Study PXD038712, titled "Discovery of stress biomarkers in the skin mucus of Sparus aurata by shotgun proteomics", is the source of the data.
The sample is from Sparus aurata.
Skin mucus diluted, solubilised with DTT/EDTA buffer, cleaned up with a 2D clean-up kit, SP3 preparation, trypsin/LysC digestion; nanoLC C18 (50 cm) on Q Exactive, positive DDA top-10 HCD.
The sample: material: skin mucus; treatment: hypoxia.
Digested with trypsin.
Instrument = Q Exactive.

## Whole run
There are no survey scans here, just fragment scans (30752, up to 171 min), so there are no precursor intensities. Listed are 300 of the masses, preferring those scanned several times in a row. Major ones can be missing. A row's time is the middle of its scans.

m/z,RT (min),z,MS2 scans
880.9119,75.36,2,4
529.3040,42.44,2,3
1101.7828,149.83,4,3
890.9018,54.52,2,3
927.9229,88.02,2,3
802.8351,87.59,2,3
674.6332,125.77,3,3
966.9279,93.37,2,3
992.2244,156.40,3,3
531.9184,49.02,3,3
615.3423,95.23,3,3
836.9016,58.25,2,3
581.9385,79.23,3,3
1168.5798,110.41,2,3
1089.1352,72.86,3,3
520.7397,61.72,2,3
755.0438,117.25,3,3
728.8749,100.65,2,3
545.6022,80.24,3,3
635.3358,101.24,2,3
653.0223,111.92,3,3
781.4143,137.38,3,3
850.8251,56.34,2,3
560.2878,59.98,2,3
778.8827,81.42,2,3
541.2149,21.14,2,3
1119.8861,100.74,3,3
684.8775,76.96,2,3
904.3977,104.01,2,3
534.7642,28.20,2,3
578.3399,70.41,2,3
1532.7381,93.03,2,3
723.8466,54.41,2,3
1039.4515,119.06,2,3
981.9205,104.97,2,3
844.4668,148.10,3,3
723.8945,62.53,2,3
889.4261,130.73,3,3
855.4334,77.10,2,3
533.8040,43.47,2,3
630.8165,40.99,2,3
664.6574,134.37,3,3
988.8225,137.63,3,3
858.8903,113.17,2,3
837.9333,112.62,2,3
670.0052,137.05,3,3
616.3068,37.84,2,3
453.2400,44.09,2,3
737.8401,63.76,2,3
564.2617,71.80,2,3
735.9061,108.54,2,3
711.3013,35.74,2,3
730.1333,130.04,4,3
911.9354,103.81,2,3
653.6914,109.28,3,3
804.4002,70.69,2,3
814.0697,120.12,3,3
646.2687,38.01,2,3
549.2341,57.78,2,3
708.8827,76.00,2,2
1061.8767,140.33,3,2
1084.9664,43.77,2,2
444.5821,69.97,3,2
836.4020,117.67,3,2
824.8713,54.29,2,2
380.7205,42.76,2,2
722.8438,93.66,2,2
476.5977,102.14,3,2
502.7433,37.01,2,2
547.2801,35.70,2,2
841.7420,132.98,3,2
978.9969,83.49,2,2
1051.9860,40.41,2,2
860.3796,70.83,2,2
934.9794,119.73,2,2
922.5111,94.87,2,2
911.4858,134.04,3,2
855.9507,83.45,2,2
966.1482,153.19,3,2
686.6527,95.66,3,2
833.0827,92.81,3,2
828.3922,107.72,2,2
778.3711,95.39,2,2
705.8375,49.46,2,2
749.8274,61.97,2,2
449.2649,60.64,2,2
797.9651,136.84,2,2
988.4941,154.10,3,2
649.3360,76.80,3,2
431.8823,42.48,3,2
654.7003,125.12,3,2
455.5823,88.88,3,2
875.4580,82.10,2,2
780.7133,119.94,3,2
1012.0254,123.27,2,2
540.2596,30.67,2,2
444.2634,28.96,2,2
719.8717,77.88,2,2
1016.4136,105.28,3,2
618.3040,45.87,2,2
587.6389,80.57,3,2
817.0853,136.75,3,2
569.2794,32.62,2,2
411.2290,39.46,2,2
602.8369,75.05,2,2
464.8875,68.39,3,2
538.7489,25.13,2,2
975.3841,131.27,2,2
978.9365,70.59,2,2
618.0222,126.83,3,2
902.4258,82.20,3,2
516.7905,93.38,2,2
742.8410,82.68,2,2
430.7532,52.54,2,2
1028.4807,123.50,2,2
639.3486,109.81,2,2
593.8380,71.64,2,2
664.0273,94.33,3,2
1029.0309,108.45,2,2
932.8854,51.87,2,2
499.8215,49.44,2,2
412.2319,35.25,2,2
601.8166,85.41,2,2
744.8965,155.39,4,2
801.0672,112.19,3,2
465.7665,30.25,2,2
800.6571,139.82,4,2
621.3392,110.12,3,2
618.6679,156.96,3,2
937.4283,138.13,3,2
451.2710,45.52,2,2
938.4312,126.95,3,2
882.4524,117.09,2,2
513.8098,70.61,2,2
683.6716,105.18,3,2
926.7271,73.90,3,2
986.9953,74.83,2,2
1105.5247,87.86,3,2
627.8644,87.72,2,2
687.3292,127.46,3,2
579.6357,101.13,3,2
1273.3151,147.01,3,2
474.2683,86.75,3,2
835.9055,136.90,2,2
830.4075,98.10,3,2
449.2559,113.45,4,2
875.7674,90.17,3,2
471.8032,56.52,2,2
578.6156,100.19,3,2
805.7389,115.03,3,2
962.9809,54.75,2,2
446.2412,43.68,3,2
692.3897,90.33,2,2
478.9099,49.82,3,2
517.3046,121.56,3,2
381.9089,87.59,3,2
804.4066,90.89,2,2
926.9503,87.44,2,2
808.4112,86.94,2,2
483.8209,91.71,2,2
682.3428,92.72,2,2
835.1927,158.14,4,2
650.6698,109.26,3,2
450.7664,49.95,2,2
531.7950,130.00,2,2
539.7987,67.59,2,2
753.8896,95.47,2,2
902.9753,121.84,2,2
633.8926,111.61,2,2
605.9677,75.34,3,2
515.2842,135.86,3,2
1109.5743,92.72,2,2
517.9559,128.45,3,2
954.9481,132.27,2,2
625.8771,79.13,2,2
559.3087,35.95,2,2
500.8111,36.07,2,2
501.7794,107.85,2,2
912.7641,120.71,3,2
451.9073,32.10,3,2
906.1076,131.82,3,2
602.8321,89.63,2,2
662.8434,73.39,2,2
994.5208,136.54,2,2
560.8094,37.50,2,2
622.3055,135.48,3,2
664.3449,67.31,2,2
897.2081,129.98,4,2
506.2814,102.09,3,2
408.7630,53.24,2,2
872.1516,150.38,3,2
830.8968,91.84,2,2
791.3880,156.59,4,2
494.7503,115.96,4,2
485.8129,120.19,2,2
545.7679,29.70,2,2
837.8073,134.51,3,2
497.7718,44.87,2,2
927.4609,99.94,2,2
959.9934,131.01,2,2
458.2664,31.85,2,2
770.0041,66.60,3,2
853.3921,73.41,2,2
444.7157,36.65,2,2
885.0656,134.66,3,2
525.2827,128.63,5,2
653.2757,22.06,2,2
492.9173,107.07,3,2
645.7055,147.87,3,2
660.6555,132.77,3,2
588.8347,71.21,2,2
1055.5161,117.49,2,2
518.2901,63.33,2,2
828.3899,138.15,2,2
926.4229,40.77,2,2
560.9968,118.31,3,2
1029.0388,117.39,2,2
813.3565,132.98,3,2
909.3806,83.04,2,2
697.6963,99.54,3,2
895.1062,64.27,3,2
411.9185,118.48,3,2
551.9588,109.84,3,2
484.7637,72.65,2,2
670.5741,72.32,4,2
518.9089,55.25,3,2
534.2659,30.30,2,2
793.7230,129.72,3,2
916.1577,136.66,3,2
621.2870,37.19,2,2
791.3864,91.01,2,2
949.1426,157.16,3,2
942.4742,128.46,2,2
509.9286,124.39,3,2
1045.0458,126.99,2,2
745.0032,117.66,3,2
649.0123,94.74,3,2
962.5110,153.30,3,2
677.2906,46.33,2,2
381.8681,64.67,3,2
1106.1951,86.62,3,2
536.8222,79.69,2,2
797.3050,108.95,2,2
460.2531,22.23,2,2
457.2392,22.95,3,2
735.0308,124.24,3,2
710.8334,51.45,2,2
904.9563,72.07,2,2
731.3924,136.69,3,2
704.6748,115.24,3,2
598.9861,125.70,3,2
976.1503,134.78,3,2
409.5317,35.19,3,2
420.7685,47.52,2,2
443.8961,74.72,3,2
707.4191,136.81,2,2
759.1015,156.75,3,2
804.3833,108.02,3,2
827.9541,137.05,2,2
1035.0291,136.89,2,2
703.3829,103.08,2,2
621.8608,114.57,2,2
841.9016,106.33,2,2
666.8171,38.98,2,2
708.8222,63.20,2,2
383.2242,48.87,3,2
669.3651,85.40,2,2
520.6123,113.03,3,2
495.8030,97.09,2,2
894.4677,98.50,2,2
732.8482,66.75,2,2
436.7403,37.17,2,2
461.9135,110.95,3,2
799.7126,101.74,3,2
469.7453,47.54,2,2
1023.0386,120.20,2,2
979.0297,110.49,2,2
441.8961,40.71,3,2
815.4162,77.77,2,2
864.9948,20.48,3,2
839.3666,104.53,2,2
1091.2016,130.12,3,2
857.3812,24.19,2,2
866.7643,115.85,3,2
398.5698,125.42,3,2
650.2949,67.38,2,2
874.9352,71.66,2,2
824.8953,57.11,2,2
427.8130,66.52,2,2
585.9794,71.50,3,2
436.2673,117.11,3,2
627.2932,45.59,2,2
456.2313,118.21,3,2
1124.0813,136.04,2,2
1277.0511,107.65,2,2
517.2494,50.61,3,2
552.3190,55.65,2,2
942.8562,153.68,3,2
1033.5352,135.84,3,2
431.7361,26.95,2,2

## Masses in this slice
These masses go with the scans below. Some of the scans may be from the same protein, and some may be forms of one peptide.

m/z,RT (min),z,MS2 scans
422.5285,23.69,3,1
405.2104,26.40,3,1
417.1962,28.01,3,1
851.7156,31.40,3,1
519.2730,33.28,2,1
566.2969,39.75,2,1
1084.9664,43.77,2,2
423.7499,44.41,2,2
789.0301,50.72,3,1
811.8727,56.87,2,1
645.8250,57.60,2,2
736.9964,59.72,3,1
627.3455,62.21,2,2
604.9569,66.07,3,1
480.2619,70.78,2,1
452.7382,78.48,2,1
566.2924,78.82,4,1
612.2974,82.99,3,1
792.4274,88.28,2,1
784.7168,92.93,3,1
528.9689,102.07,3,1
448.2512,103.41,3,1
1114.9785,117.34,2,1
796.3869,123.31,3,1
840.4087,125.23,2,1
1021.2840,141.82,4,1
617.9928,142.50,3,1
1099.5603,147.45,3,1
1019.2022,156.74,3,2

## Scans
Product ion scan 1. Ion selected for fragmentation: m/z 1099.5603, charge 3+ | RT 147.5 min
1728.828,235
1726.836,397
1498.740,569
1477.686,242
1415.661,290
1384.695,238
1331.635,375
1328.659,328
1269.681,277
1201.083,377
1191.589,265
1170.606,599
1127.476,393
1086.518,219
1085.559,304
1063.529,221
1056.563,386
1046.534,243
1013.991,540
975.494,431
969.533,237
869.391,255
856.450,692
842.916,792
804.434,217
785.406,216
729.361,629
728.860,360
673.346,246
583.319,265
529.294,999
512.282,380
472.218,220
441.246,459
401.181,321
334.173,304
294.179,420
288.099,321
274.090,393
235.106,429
Fragment ions: -
Candidates, best first: unassigned

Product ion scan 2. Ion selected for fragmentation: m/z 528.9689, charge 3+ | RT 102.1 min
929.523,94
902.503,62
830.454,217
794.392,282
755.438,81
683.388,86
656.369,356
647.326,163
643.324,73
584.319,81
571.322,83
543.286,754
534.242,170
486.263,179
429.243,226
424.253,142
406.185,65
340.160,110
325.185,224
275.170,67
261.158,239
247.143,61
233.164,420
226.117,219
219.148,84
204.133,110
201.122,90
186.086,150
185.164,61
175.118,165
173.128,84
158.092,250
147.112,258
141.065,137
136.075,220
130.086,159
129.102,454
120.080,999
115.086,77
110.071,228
Fragment ions:
ion	m/z
y1	147.112
y2	204.133
y3	275.170
y5	429.243
y6	486.263
y7	543.286
y8	656.369
y9	755.438
y10	902.503
b5	584.319
b6	683.388
b7	830.454
b8	929.523
y1-H2O	129.102
y1-NH3	130.086
GAG internal	186.086
VF-CO internal	219.148
PQ internal	226.117
VF internal	247.143
PQV internal	325.185
PQVV internal	424.253
PQVVF internal	571.322
immonium F	120.080
Candidates, best first:
#1 MKPQVVFVLGGPGAGK, 99%
Source protein: UMP-CMP kinase (CMPK1, A0A671WXY1)

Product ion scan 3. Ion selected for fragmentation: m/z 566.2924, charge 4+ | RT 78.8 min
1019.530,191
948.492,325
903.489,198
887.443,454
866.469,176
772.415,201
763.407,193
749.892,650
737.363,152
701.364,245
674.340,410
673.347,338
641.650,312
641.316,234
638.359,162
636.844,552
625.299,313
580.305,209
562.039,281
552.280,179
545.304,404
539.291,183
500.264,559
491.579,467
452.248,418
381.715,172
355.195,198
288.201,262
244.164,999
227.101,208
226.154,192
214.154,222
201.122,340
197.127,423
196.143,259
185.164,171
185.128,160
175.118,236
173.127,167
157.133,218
Fragment ions:
ion	m/z
y2	244.164
y6	673.347
y7	772.415
y8	887.443
y17 3+	641.316
y18 3+	674.340
y2-H2O	226.154
y3-H2O	355.195
b7-NH3	763.407
b7-H2O 2+	381.715
b10-H2O 2+	545.304
b13-NH3 2+	737.363
a2	214.154
p-NH3 4+	562.039
y17 3+ isotope	641.650
Candidates, best first:
#1 QLVARPDVVEMHDVTAQEPK, 90%
Source protein: Splicing factor 3b, subunit 2 (SF3B2, A0A671VAC5)

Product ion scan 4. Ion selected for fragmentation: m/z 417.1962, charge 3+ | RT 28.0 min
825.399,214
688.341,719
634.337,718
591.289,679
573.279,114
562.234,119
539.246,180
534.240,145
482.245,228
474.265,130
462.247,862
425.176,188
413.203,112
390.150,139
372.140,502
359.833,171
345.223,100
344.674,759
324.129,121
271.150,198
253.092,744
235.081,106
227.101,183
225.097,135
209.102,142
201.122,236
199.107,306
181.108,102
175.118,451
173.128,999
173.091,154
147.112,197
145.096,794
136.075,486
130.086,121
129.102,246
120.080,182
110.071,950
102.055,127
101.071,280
Fragment ions:
ion	m/z
y1	175.118
y4	462.247
y5	591.289
y6	688.341
y6 2+	344.674
y7	825.399
y7 2+	413.203
y9 2+	539.246
y9 3+	359.833
b2	173.091
b4	425.176
b5	562.234
y5-H2O	573.279
a2	145.096
a5	534.240
AH-CO internal	181.108
PE-CO internal	199.107
AH internal	209.102
HD-CO internal	225.097
PE internal	227.101
HD internal	253.092
AHD internal	324.129
HDH internal	390.150
immonium E	102.055
immonium H	110.071
Candidates, best first:
#1 TAHDHPEGMVR, 99%
Source protein: Fetuin B (LOC115591718, A0A671VS13)

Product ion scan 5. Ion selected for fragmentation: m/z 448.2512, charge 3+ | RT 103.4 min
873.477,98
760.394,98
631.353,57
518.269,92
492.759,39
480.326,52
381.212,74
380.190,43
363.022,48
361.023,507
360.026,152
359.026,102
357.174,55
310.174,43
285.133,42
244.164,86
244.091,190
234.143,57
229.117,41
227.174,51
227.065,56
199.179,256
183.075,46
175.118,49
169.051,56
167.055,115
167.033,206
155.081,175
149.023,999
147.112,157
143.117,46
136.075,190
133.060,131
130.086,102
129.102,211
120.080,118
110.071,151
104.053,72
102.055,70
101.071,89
Fragment ions:
ion	m/z
y1	147.112
y2	234.143
y3	381.212
y4	518.269
y5	631.353
y6	760.394
y7	873.477
b2	227.174
y1-H2O	129.102
y1-NH3	130.086
y8-NH3 2+	492.759
a2	199.179
LDQ internal	357.174
EIH internal	380.190
immonium Q	101.071
immonium E	102.055
immonium H	110.071
immonium F	120.080
Candidates, best first:
#1 LLDQLEIHFSK, 99%
Source protein: Interferon-induced protein 35 (IFI35, A0A671X926)

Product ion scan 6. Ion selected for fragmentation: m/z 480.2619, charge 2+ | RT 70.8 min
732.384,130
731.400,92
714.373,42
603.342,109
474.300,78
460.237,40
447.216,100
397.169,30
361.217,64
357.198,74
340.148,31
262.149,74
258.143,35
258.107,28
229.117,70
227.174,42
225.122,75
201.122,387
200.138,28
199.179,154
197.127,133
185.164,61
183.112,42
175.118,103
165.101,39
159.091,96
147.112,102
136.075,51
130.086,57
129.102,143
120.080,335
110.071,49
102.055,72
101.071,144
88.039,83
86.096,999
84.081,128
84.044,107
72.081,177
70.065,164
Fragment ions:
ion	m/z
y1	175.118
y2	262.149
y3	361.217
y4	474.300
y5	603.342
y6	731.400
b2	229.117
y6-NH3	714.373
y6-H2O 2+	357.198
b3-NH3	340.148
a1	88.039
a2	201.122
QE internal	258.107
immonium V	72.081
immonium E-H2O	84.044
immonium L/I	86.096
immonium Q	101.071
immonium E	102.055
Candidates, best first:
#1 DLQELVSR, 99%
Source protein: GTPase IMAP family member 9-like (LOC115573202, A0A671X384)

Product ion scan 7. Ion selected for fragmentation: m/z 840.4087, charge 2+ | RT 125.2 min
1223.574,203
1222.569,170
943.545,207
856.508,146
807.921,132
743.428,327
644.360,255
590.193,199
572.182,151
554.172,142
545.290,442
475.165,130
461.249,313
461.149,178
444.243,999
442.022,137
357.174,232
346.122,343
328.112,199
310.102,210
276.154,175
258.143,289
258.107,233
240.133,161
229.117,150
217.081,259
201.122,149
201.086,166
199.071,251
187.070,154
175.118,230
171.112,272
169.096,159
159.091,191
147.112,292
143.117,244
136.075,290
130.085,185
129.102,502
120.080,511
Fragment ions:
ion	m/z
y1	147.112
y2	276.154
y4	444.243
y5	545.290
y6	644.360
y7	743.428
y8	856.508
y9	943.545
b2	217.081
b3	346.122
b4	475.165
b5	590.193
y1-H2O	129.102
y1-NH3	130.085
y2-H2O	258.143
b2-H2O	199.071
b3-H2O	328.112
b5-H2O	572.182
PA internal	169.096
AE internal	201.086
SL internal	201.122
SEED internal	461.149
immonium F	120.080
Candidates, best first:
#1 (ac)-SSEEDFSLVVTPAEK, 90%
Source protein: Interferon-induced protein 35 (IFI35, A0A671X926)

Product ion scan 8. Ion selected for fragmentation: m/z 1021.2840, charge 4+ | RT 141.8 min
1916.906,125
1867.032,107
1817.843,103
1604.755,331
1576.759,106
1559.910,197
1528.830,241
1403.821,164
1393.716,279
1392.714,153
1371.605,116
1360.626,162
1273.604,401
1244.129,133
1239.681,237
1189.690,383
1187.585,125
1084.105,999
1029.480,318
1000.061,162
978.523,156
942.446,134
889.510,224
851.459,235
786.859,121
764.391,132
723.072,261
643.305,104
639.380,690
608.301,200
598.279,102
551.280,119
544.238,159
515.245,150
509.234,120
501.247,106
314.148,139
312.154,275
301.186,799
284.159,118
Fragment ions:
ion	m/z
y3	301.186
y6	639.380
y8	851.459
y11	1189.690
y13	1403.821
y15	1559.910
y20 2+	1000.061
y22 2+	1084.105
y22 3+	723.072
y25 2+	1239.681
b11	1273.604
b14	1604.755
y3-NH3	284.159
a14	1576.759
PDV internal	312.154
PAGGPE internal	509.234
PSFPD internal	544.238
PDPQI internal	551.280
PM(ox)TLPS internal	643.305
Candidates, best first:
#1 MLPAMDRPM(ox)TLPSFPDVPAGGPEVGVTLPLKPDPQIPGK, 45%
#2 MLPAM(ox)DRPMTLPSFPDVPAGGPEVGVTLPLKPDPQIPGK, 25%
#3 M(ox)LPAMDRPMTLPSFPDVPAGGPEVGVTLPLKPDPQIPGK, 20%
The site of the modification is ambiguous.
Source protein: Fetuin B (LOC115591718, A0A671VS13)

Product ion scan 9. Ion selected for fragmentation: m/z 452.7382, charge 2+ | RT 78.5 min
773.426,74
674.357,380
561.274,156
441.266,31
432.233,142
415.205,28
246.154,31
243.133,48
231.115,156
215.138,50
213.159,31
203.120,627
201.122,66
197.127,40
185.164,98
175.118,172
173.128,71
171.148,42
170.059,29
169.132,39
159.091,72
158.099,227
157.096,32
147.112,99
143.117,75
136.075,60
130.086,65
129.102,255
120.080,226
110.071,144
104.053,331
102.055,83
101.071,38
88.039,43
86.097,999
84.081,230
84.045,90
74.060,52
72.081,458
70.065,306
Fragment ions:
ion	m/z
y1	175.118
y2	246.154
y3	432.233
y4	561.274
y5	674.357
y6	773.426
b2	231.115
y3-NH3	415.205
a2	203.120
VI-CO internal	185.164
VI internal	213.159
IE-CO internal	215.138
IE internal	243.133
immonium V	72.081
immonium E-H2O	84.045
immonium L/I	86.097
immonium E	102.055
immonium M	104.053
immonium W	159.091
Candidates, best first:
#1 MVIEWAR, 99%
Source protein: Beta-hexosaminidase (HEXB, A0A671W3X0)

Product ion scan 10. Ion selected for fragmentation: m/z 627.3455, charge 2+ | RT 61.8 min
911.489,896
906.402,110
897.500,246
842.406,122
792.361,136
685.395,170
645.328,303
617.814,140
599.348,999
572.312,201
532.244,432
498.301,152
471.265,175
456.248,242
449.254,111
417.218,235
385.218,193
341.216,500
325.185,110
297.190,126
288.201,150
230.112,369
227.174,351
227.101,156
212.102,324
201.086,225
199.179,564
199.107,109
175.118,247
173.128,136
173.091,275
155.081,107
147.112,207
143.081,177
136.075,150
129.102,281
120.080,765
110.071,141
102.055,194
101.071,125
Fragment ions:
ion	m/z
y1	175.118
y4	471.265
y5	572.312
y6	685.395
y8	911.489
y8 2+	456.248
b2	143.081
b3	230.112
b3-H2O	212.102
b4-H2O	325.185
immonium Q	101.071
immonium E	102.055
Candidates, best first:
#1 AASLPELTPAQR, 99%
Source protein: COP9 constitutive photomorphogenic homolog subunit 7A (COPS7A, A0A671YEV1)

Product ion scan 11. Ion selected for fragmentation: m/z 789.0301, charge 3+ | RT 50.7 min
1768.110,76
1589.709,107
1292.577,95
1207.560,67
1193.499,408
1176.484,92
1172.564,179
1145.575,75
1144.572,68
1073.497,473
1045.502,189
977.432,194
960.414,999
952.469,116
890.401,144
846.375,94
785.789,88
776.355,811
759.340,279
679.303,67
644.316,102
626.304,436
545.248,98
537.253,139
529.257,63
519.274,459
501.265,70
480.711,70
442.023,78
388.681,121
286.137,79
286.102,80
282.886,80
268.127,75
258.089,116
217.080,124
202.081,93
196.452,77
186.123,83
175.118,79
Fragment ions:
ion	m/z
y5	519.274
y6	679.303
y7	776.355
y7 2+	388.681
y8	890.401
y9	977.432
y11	1193.499
y12	1292.577
b4	545.248
b5	644.316
b6	759.340
b7	846.375
b8	960.414
b8 2+	480.711
b9	1073.497
b9 2+	537.253
b10	1172.564
b14	1589.709
y5-H2O	501.265
y11-NH3	1176.484
b5-H2O	626.304
a9	1045.502
a10	1144.572
SN internal	202.081
SE internal	217.080
PC(cam) internal	258.089
PST-H2O internal	268.127
PST internal	286.137
a10 isotope	1145.575
Candidates, best first:
#1 RVC(cam)EVDSNIVSESNPC(cam)PSTSK, 99%
Source protein: SUEL-type lectin domain-containing protein (LOC115584335, A0A671U3B8)

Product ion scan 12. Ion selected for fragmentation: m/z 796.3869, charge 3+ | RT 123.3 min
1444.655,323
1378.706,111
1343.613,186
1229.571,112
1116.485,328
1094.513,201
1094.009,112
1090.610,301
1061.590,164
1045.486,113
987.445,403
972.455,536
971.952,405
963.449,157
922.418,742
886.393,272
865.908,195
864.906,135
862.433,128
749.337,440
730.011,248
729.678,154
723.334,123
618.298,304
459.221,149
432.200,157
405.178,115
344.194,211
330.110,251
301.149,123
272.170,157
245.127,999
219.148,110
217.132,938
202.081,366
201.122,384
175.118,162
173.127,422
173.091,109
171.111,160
Fragment ions:
ion	m/z
y1	175.118
y2	272.170
y3	432.200
y5	618.298
y6	749.337
y7	886.393
y8	987.445
y9	1116.485
y10	1229.571
y11	1343.613
y12	1444.655
y15 2+	864.906
y16 2+	922.418
y17 2+	971.952
y18 2+	1045.486
y19 2+	1094.009
y19 3+	729.678
b2	201.122
a2	173.127
PF-CO internal	217.132
PF internal	245.127
PFV internal	344.194
PFVN(deam) internal	459.221
y19 3+ isotope	730.011
y17 2+ isotope	972.455
y19 2+ isotope	1094.513
Candidates, best first:
#1 VTPFVN(deam)GNITNLETHMSVC(cam)PR, 98%
Source protein: Interferon-induced protein 35 (IFI35, A0A671X926)

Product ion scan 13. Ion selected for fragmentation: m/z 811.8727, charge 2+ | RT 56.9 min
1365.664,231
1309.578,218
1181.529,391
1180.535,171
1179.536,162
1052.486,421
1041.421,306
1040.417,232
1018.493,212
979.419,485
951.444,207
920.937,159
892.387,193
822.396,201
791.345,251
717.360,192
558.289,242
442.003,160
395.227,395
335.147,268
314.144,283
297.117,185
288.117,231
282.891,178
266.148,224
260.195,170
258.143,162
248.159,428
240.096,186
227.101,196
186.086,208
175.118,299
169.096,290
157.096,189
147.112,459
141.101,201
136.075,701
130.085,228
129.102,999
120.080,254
Fragment ions:
ion	m/z
y1	147.112
y2	248.159
y3	395.227
y4	558.289
y6	822.396
y7	951.444
y8	1052.486
y9	1181.529
y10	1309.578
b2	186.086
b3	314.144
y1-H2O	129.102
y1-NH3	130.085
b3-NH3	297.117
immonium F	120.080
immonium Y	136.075
Candidates, best first:
#1 ANQQETETYYFTK, 99%
Source protein: Rho GTPase activating protein 4 (ARHGAP4, A0A671UBH8)

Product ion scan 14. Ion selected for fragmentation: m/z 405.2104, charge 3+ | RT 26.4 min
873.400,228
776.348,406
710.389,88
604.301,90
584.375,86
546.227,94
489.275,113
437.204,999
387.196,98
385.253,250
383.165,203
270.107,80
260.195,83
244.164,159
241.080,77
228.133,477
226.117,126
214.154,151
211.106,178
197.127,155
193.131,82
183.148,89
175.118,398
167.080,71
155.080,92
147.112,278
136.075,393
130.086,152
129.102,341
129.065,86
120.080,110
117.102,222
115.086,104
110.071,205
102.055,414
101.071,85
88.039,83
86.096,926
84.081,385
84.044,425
Fragment ions:
ion	m/z
y1	175.118
y4	489.275
y5	604.301
y7	776.348
y8	873.400
y8 2+	437.204
b2	228.133
b2-NH3	211.106
PG internal	155.080
PGD internal	270.107
immonium E-H2O	84.044
immonium K-NH3	84.081
immonium L/I	86.096
immonium D	88.039
immonium Q	101.071
immonium E	102.055
Candidates, best first:
#1 VQIPGDDEGKR, 99%
Source protein: Ig-like domain-containing protein (LOC115579705, A0A671WZ22)

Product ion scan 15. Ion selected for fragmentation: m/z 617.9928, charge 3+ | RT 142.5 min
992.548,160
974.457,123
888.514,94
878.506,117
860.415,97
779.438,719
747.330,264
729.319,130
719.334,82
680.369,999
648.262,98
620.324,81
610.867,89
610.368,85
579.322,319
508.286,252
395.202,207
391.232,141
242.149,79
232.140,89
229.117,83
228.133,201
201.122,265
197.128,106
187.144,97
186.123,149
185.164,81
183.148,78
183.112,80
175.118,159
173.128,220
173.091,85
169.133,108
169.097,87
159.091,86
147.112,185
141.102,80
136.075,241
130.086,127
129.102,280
Fragment ions:
ion	m/z
y1	175.118
y2	232.140
y3	395.202
y4	508.286
y5	579.322
y6	680.369
y7	779.438
y8	878.506
y9	992.548
b2	201.122
b6	648.262
b7	747.330
b8	860.415
b9	974.457
b2-H2O	183.112
b7-H2O	729.319
a2	173.128
a7	719.334
TA internal	173.091
IN internal	228.133
immonium Y	136.075
Candidates, best first:
#1 LSC(cam)ETGVINVVTALYGR, 99%
Source protein: SUEL-type lectin domain-containing protein (LOC115584335, A0A671U3B8)

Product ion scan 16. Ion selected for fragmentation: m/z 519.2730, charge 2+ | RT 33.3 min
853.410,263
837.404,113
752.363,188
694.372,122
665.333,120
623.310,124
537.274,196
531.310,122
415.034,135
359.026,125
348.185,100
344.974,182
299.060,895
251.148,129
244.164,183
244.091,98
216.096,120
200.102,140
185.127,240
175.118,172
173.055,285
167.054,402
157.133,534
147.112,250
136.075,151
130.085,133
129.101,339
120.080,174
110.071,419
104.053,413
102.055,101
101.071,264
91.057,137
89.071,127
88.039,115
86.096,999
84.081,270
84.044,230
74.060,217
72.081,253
Fragment ions:
ion	m/z
y1	175.118
y4	537.274
y5	665.333
y6	752.363
y7	853.410
b2	185.127
a2	157.133
immonium T	74.060
immonium Q-NH3	84.044
immonium L/I	86.096
immonium Q	101.071
immonium F	120.080
Candidates, best first:
#1 ALTSQFQSR, 99%
Source protein: Sorcin-like (sri, A0A671VHP1)

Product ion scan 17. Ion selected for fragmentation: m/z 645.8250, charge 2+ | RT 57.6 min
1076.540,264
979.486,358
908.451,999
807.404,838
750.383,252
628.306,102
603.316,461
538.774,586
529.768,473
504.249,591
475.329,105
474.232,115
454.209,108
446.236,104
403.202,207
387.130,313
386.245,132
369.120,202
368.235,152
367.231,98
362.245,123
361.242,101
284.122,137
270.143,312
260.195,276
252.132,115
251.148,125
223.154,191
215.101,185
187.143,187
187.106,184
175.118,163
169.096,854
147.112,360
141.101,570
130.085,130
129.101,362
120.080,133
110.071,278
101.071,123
Fragment ions:
ion	m/z
y1	175.118
y4	403.202
y5	504.249
y6	603.316
y7	750.383
y8	807.404
y9	908.451
y10	979.486
y11	1076.540
y11 2+	538.774
b2	215.101
y11-H2O 2+	529.768
a2	187.106
PA-CO internal	141.101
PA internal	169.096
PAT-H2O internal	252.132
PAT internal	270.143
DPA internal	284.122
PATGF internal	474.232
immonium F	120.080
Candidates, best first:
#1 VDPATGFVTGGNR, 99%
Source protein: Glycogen debranching enzyme (AGL, A0A671UFB2)

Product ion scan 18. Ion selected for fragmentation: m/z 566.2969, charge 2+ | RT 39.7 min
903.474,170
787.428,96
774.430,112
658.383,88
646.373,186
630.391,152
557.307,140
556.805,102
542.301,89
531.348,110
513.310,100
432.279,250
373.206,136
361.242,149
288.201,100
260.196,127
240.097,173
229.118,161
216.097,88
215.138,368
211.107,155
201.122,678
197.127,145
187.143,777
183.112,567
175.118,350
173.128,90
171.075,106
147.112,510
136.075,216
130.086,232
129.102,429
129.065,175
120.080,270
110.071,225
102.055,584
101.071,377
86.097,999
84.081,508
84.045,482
Fragment ions:
ion	m/z
y1	147.112
y2	260.196
y3	361.242
y4	432.279
y5	531.348
y6	646.373
y7	774.430
y8	903.474
b2	229.118
y1-H2O	129.102
y1-NH3	130.086
b2-H2O	211.107
a1	102.055
a2	201.122
TL-CO internal	187.143
TL-H2O internal	197.127
TL internal	215.138
immonium E-H2O	84.045
immonium K-NH3	84.081
immonium L/I	86.097
immonium Q	101.071
Candidates, best first:
#1 EVEQDVATLK, 99%
Source protein: Optineurin (OPTN, A0A671XLP5)

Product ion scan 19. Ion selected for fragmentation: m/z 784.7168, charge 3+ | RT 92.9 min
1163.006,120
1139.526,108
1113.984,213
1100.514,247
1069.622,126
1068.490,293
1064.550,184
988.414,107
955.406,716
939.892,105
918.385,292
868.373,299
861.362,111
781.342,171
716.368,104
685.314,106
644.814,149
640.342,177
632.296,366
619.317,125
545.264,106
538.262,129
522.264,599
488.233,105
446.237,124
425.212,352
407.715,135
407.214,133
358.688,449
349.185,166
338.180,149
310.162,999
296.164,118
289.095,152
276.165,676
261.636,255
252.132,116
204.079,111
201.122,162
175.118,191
Fragment ions: -
Candidates, best first: no reliable match

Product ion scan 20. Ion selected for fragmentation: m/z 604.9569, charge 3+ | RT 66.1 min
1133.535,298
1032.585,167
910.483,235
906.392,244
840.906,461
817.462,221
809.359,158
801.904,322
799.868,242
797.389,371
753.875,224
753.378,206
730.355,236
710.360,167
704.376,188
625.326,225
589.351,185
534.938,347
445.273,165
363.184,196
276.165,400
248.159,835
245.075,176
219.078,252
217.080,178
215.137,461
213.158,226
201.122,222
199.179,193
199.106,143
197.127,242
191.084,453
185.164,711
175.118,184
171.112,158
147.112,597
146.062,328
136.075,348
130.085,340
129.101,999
Fragment ions: -
Candidates, best first: not identified

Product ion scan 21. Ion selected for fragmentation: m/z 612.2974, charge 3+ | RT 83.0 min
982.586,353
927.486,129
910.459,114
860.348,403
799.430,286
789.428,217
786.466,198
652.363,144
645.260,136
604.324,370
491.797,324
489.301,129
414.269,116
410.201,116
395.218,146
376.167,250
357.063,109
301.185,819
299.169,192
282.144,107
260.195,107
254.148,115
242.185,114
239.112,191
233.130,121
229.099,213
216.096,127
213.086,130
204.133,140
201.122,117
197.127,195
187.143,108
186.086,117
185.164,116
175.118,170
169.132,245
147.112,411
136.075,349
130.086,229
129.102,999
Fragment ions:
ion	m/z
y1	147.112
y2	204.133
y3	301.185
y4	414.269
y7	789.428
y7 2+	395.218
b2	239.112
b5	645.260
b7	860.348
y1-H2O	129.102
y1-NH3	130.086
PMF internal	376.167
immonium Y	136.075
Candidates, best first:
#1 THQYDTNVSPMFIPGK, 99%
Source protein: Glycogen debranching enzyme (AGL, A0A671UFB2)

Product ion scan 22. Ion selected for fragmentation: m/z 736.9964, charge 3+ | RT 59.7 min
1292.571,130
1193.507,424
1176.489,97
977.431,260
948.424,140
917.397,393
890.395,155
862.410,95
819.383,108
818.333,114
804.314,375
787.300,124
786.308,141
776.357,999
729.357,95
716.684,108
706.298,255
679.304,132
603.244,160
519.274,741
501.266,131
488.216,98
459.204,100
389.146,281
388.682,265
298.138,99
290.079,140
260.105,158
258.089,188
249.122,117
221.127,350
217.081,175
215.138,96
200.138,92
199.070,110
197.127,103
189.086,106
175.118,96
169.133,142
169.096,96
Compared with scan 11, the neutral mass is about 156.10 Da lighter. Recurring here: that scan's y5, y6, y7, y7 2+, y8, y9, y11 and y12. Shifted by that mass: scan 11's b4 to 389.146 (b3 here), b5 to 488.216 (b4 here), b6 to 603.244 (b5 here), b8 to 804.314 (b7 here), b9 to 917.397 (b8 here).
Fragment ions:
ion	m/z
y5	519.274
y6	679.304
y7	776.357
y7 2+	388.682
y8	890.395
y9	977.431
y11	1193.507
y12	1292.571
b2	260.105
b3	389.146
b4	488.216
b5	603.244
b7	804.314
b8	917.397
y5-H2O	501.266
b7-H2O	786.308
ST internal	189.086
SE-H2O internal	199.070
SE internal	217.081
PC(cam) internal	258.089
C(cam)E internal	290.079
Candidates, best first:
#1 VC(cam)EVDSNIVSESNPC(cam)PSTSK, 99%
Source protein: SUEL-type lectin domain-containing protein (LOC115584335, A0A671U3B8)

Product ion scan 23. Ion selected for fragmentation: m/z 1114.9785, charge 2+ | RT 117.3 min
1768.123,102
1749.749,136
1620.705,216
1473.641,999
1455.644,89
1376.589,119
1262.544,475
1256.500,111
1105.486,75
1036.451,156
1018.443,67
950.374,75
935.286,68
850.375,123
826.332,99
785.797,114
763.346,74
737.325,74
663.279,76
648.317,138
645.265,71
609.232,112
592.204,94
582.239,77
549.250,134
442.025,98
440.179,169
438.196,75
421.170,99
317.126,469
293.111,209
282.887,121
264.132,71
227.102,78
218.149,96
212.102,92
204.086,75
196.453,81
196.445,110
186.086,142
Fragment ions:
ion	m/z
y2	218.149
y5	549.250
y6	648.317
y7	763.346
y8	850.375
y9	1036.451
y11	1262.544
y12	1376.589
y13	1473.641
y13 2+	737.325
y14	1620.705
y15	1749.749
b3	317.126
b5	609.232
y9-H2O	1018.443
b5-NH3	592.204
b8-NH3	950.374
GQ internal	186.086
PN internal	212.102
PE internal	227.102
YE internal	293.111
QYE internal	421.170
PNPE internal	438.196
YEF internal	440.179
Candidates, best first:
#1 MGQYEFPNPEWSDVSEDAK, 99%
Source protein: non-specific serine/threonine protein kinase (MAPKAPK2, A0A671UNR9)

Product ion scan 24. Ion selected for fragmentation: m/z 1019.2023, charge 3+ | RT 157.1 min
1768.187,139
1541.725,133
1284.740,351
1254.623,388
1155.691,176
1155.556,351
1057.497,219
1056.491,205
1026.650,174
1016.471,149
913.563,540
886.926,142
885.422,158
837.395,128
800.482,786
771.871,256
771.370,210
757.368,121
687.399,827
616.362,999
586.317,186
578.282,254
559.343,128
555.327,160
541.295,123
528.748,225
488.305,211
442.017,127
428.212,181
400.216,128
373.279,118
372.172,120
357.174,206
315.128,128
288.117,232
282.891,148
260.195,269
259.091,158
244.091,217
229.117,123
Fragment ions:
ion	m/z
y2	260.195
y3	373.279
y4	488.305
y5	559.343
y6	616.362
y7	687.399
y8	800.482
y9	913.563
y10	1026.650
y11	1155.691
y12	1284.740
b8	885.422
b10	1056.491
b10 2+	528.748
b11	1155.556
b11 2+	578.282
b12	1254.623
b15	1541.725
b15 2+	771.370
VE internal	229.117
GAD internal	244.091
EE internal	259.091
TGE internal	288.117
AGAD internal	315.128
GADI internal	357.174
EEL internal	372.172
b15 2+ isotope	771.871
b10 isotope	1057.497
Candidates, best first:
#1 FPSHTIMAGNVVTGEMVEELILAGADIIK, 99%
Source protein: GMP reductase (GMPR2, A0A671UPA9)

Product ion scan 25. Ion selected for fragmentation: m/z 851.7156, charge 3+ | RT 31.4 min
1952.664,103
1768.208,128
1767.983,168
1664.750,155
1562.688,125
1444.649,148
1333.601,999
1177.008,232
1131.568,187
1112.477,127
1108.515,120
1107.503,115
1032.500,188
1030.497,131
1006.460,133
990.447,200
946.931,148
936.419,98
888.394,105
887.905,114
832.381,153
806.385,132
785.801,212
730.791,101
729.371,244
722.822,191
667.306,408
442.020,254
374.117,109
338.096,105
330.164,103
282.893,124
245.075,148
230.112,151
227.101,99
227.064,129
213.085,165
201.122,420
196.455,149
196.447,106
Fragment ions:
ion	m/z
y7	806.385
y9	1006.460
y10	1107.503
y12	1333.601
y12 2+	667.306
y14	1562.688
y15 2+	832.381
y17 2+	946.931
y18 2+	990.447
y20 2+	1112.477
y21 2+	1177.008
b2	201.122
b3	330.164
y13-NH3	1444.649
y13-NH3 2+	722.822
y16-NH3 2+	887.905
ED-H2O internal	227.064
PE internal	227.101
TQ internal	230.112
ED internal	245.075
EDE internal	374.117
y10 isotope	1108.515
Candidates, best first:
#1 SIEDESTQTTQPETAEAKEDSEK, 90%
Source protein: Optineurin (OPTN, A0A671XLP5)

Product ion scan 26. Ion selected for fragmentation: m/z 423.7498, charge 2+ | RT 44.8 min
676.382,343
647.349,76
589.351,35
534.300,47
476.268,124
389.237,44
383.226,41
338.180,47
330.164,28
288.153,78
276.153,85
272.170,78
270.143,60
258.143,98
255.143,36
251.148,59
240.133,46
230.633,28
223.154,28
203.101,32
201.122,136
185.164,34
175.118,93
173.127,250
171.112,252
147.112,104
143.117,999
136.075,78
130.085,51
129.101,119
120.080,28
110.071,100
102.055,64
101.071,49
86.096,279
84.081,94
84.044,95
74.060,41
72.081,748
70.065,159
Fragment ions:
ion	m/z
y1	147.112
y2	276.153
y3	389.237
y4	476.268
y5	589.351
y6	676.382
b2	171.112
b3	258.143
y1-H2O	129.101
y1-NH3	130.085
b3-H2O	240.133
a2	143.117
SL-CO internal	173.127
SL internal	201.122
SLS-H2O internal	270.143
SLS internal	288.153
SLE internal	330.164
immonium V	72.081
immonium E-H2O	84.044
immonium K-NH3	84.081
immonium L/I	86.096
immonium E	102.055
Candidates, best first:
#1 AVSLSLEK, 99%
Source protein: Fetuin B (LOC115591718, A0A671VS13)

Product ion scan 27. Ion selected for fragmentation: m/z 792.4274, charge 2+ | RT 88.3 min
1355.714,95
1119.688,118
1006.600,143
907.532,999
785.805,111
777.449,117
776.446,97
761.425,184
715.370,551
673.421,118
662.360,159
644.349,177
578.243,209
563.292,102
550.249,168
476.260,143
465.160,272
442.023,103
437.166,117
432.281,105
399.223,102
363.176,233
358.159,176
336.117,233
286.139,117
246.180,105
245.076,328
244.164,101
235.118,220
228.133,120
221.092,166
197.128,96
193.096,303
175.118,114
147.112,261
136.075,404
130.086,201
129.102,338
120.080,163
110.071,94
Fragment ions:
ion	m/z
y1	147.112
y2	246.180
y4	432.281
y6	673.421
y8	907.532
y9	1006.600
y10	1119.688
b2	221.092
b3	336.117
b4	465.160
b5	578.243
y1-H2O	129.102
y1-NH3	130.086
a2	193.096
a4	437.166
a5	550.249
VP internal	197.128
PH internal	235.118
DE internal	245.076
DEL internal	358.159
PHQ internal	363.176
PHQI internal	476.260
PHQIS internal	563.292
PHQISV internal	662.360
immonium H	110.071
immonium Y	136.075
Candidates, best first:
#1 GYDELVPHQISVVK, 99%
Source protein: Glycogen debranching enzyme (AGL, A0A671UFB2)

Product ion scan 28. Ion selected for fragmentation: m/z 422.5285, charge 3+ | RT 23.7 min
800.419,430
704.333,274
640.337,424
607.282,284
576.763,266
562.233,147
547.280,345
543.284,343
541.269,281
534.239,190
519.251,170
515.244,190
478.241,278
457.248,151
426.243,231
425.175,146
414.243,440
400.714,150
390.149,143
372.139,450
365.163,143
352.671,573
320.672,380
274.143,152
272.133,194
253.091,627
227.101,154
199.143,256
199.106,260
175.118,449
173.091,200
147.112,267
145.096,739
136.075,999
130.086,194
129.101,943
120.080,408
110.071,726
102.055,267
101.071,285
Compared with scan 4, the neutral mass is about 16.00 Da heavier. The peaks in common include that scan's b2, b4, b5 and y1. Shifted by that mass, divided by the ion's charge: that scan's y4 to 478.241, y5 to 607.282, y6 to 704.333, y6 2+ to 352.671, y9 3+ to 365.163.
Fragment ions:
ion	m/z
y1	175.118
y4	478.241
y5	607.282
y6	704.333
y6 2+	352.671
y9 3+	365.163
b2	173.091
b4	425.175
b5	562.233
y4-CH4SO	414.243
y5-CH4SO	543.284
y6-CH4SO	640.337
y6-CH4SO 2+	320.672
a2	145.096
a5	534.239
HDH internal	390.149
immonium E	102.055
immonium H	110.071
Candidates, best first:
#1 TAHDHPEGM(ox)VR, 99%
Source protein: Fetuin B (LOC115591718, A0A671VS13)

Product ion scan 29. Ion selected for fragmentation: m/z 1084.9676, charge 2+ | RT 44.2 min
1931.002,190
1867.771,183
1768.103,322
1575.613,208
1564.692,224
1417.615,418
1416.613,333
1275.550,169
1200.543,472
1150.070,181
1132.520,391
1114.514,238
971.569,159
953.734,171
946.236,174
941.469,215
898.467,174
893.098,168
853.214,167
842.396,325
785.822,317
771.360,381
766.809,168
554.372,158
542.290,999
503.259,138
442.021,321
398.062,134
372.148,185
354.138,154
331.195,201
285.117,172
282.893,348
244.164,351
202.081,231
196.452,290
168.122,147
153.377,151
Fragment ions:
ion	m/z
y2	244.164
y3	331.195
y5	542.290
y8	771.360
y9	842.396
y10	941.469
y13	1200.543
y15	1416.613
b2	202.081
b3-H2O	285.117
b4-H2O	372.148
y15 isotope	1417.615
Candidates, best first:
#1 NSTSESFSESGDVAGGDPNSPK, 90%
Source protein: Programmed cell death protein 4 (pdcd4a, A0A671X7B3)

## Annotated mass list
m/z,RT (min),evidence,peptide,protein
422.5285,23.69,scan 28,TAHDHPEGM(ox)VR,Fetuin B (A0A671VS13)
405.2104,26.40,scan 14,VQIPGDDEGKR,Ig-like domain-containing protein (A0A671WZ22)
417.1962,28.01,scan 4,TAHDHPEGMVR,Fetuin B (A0A671VS13)
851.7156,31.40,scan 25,SIEDESTQTTQPETAEAKEDSEK,OPTN
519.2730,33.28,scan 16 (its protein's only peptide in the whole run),ALTSQFQSR,sri (rests on one peptide)
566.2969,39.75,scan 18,EVEQDVATLK,OPTN
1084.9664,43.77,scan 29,NSTSESFSESGDVAGGDPNSPK,pdcd4a
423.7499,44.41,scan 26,AVSLSLEK,Fetuin B (A0A671VS13)
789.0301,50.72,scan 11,RVC(cam)EVDSNIVSESNPC(cam)PSTSK,SUEL-type lectin domain-containing protein (A0A671U3B8)
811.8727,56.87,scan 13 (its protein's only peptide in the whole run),ANQQETETYYFTK,ARHGAP4 (rests on one peptide)
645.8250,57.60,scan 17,VDPATGFVTGGNR,AGL
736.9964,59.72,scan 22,VC(cam)EVDSNIVSESNPC(cam)PSTSK,SUEL-type lectin domain-containing protein (A0A671U3B8)
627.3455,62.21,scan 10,AASLPELTPAQR,COPS7A
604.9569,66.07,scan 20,unlabelled,-
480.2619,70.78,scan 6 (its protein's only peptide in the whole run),DLQELVSR,GTPase IMAP family member 9-like (A0A671X384) (rests on one peptide)
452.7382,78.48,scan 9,MVIEWAR,HEXB
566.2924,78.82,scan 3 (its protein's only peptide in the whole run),QLVARPDVVEMHDVTAQEPK,SF3B2 (rests on one peptide)
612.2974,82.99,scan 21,THQYDTNVSPMFIPGK,AGL
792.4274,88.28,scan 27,GYDELVPHQISVVK,AGL
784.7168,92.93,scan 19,unlabelled,-
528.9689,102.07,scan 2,MKPQVVFVLGGPGAGK,CMPK1
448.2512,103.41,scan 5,LLDQLEIHFSK,IFI35
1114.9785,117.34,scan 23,MGQYEFPNPEWSDVSEDAK,MAPKAPK2
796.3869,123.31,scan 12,VTPFVN(deam)GNITNLETHMSVC(cam)PR,IFI35
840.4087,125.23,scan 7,(ac)-SSEEDFSLVVTPAEK,IFI35
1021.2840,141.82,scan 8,MLPAMDRPM(ox)TLPSFPDVPAGGPEVGVTLPLKPDPQIPGK (site uncertain),Fetuin B (A0A671VS13)
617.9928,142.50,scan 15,LSC(cam)ETGVINVVTALYGR,SUEL-type lectin domain-containing protein (A0A671U3B8)
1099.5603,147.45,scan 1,unlabelled,-
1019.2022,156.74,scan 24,FPSHTIMAGNVVTGEMVEELILAGADIIK,GMPR2

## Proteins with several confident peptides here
- Scans 4, 8, 26 and 28: 3 peptides of Fetuin B (LOC115591718, A0A671VS13). These scans cover residues 249-256 and 503-552 of its 592 residues.
- Scans 5, 7 and 12: 3 peptides of Interferon-induced protein 35 (IFI35, A0A671X926). These scans cover residues 2-16, 229-239 and 291-311 of its 383 residues.
- Scans 11, 15 and 22: 3 peptides of SUEL-type lectin domain-containing protein (LOC115584335, A0A671U3B8). These scans cover residues 59-75 and 112-132 of its 286 residues.
- Scans 17, 21 and 27: 3 peptides of Glycogen debranching enzyme (AGL, A0A671UFB2). These scans cover residues 669-682, 766-781 and 1251-1263 of its 1542 residues.
- Scans 18 and 25: 2 peptides of Optineurin (OPTN, A0A671XLP5). These scans cover residues 235-257 and 302-311 of its 544 residues.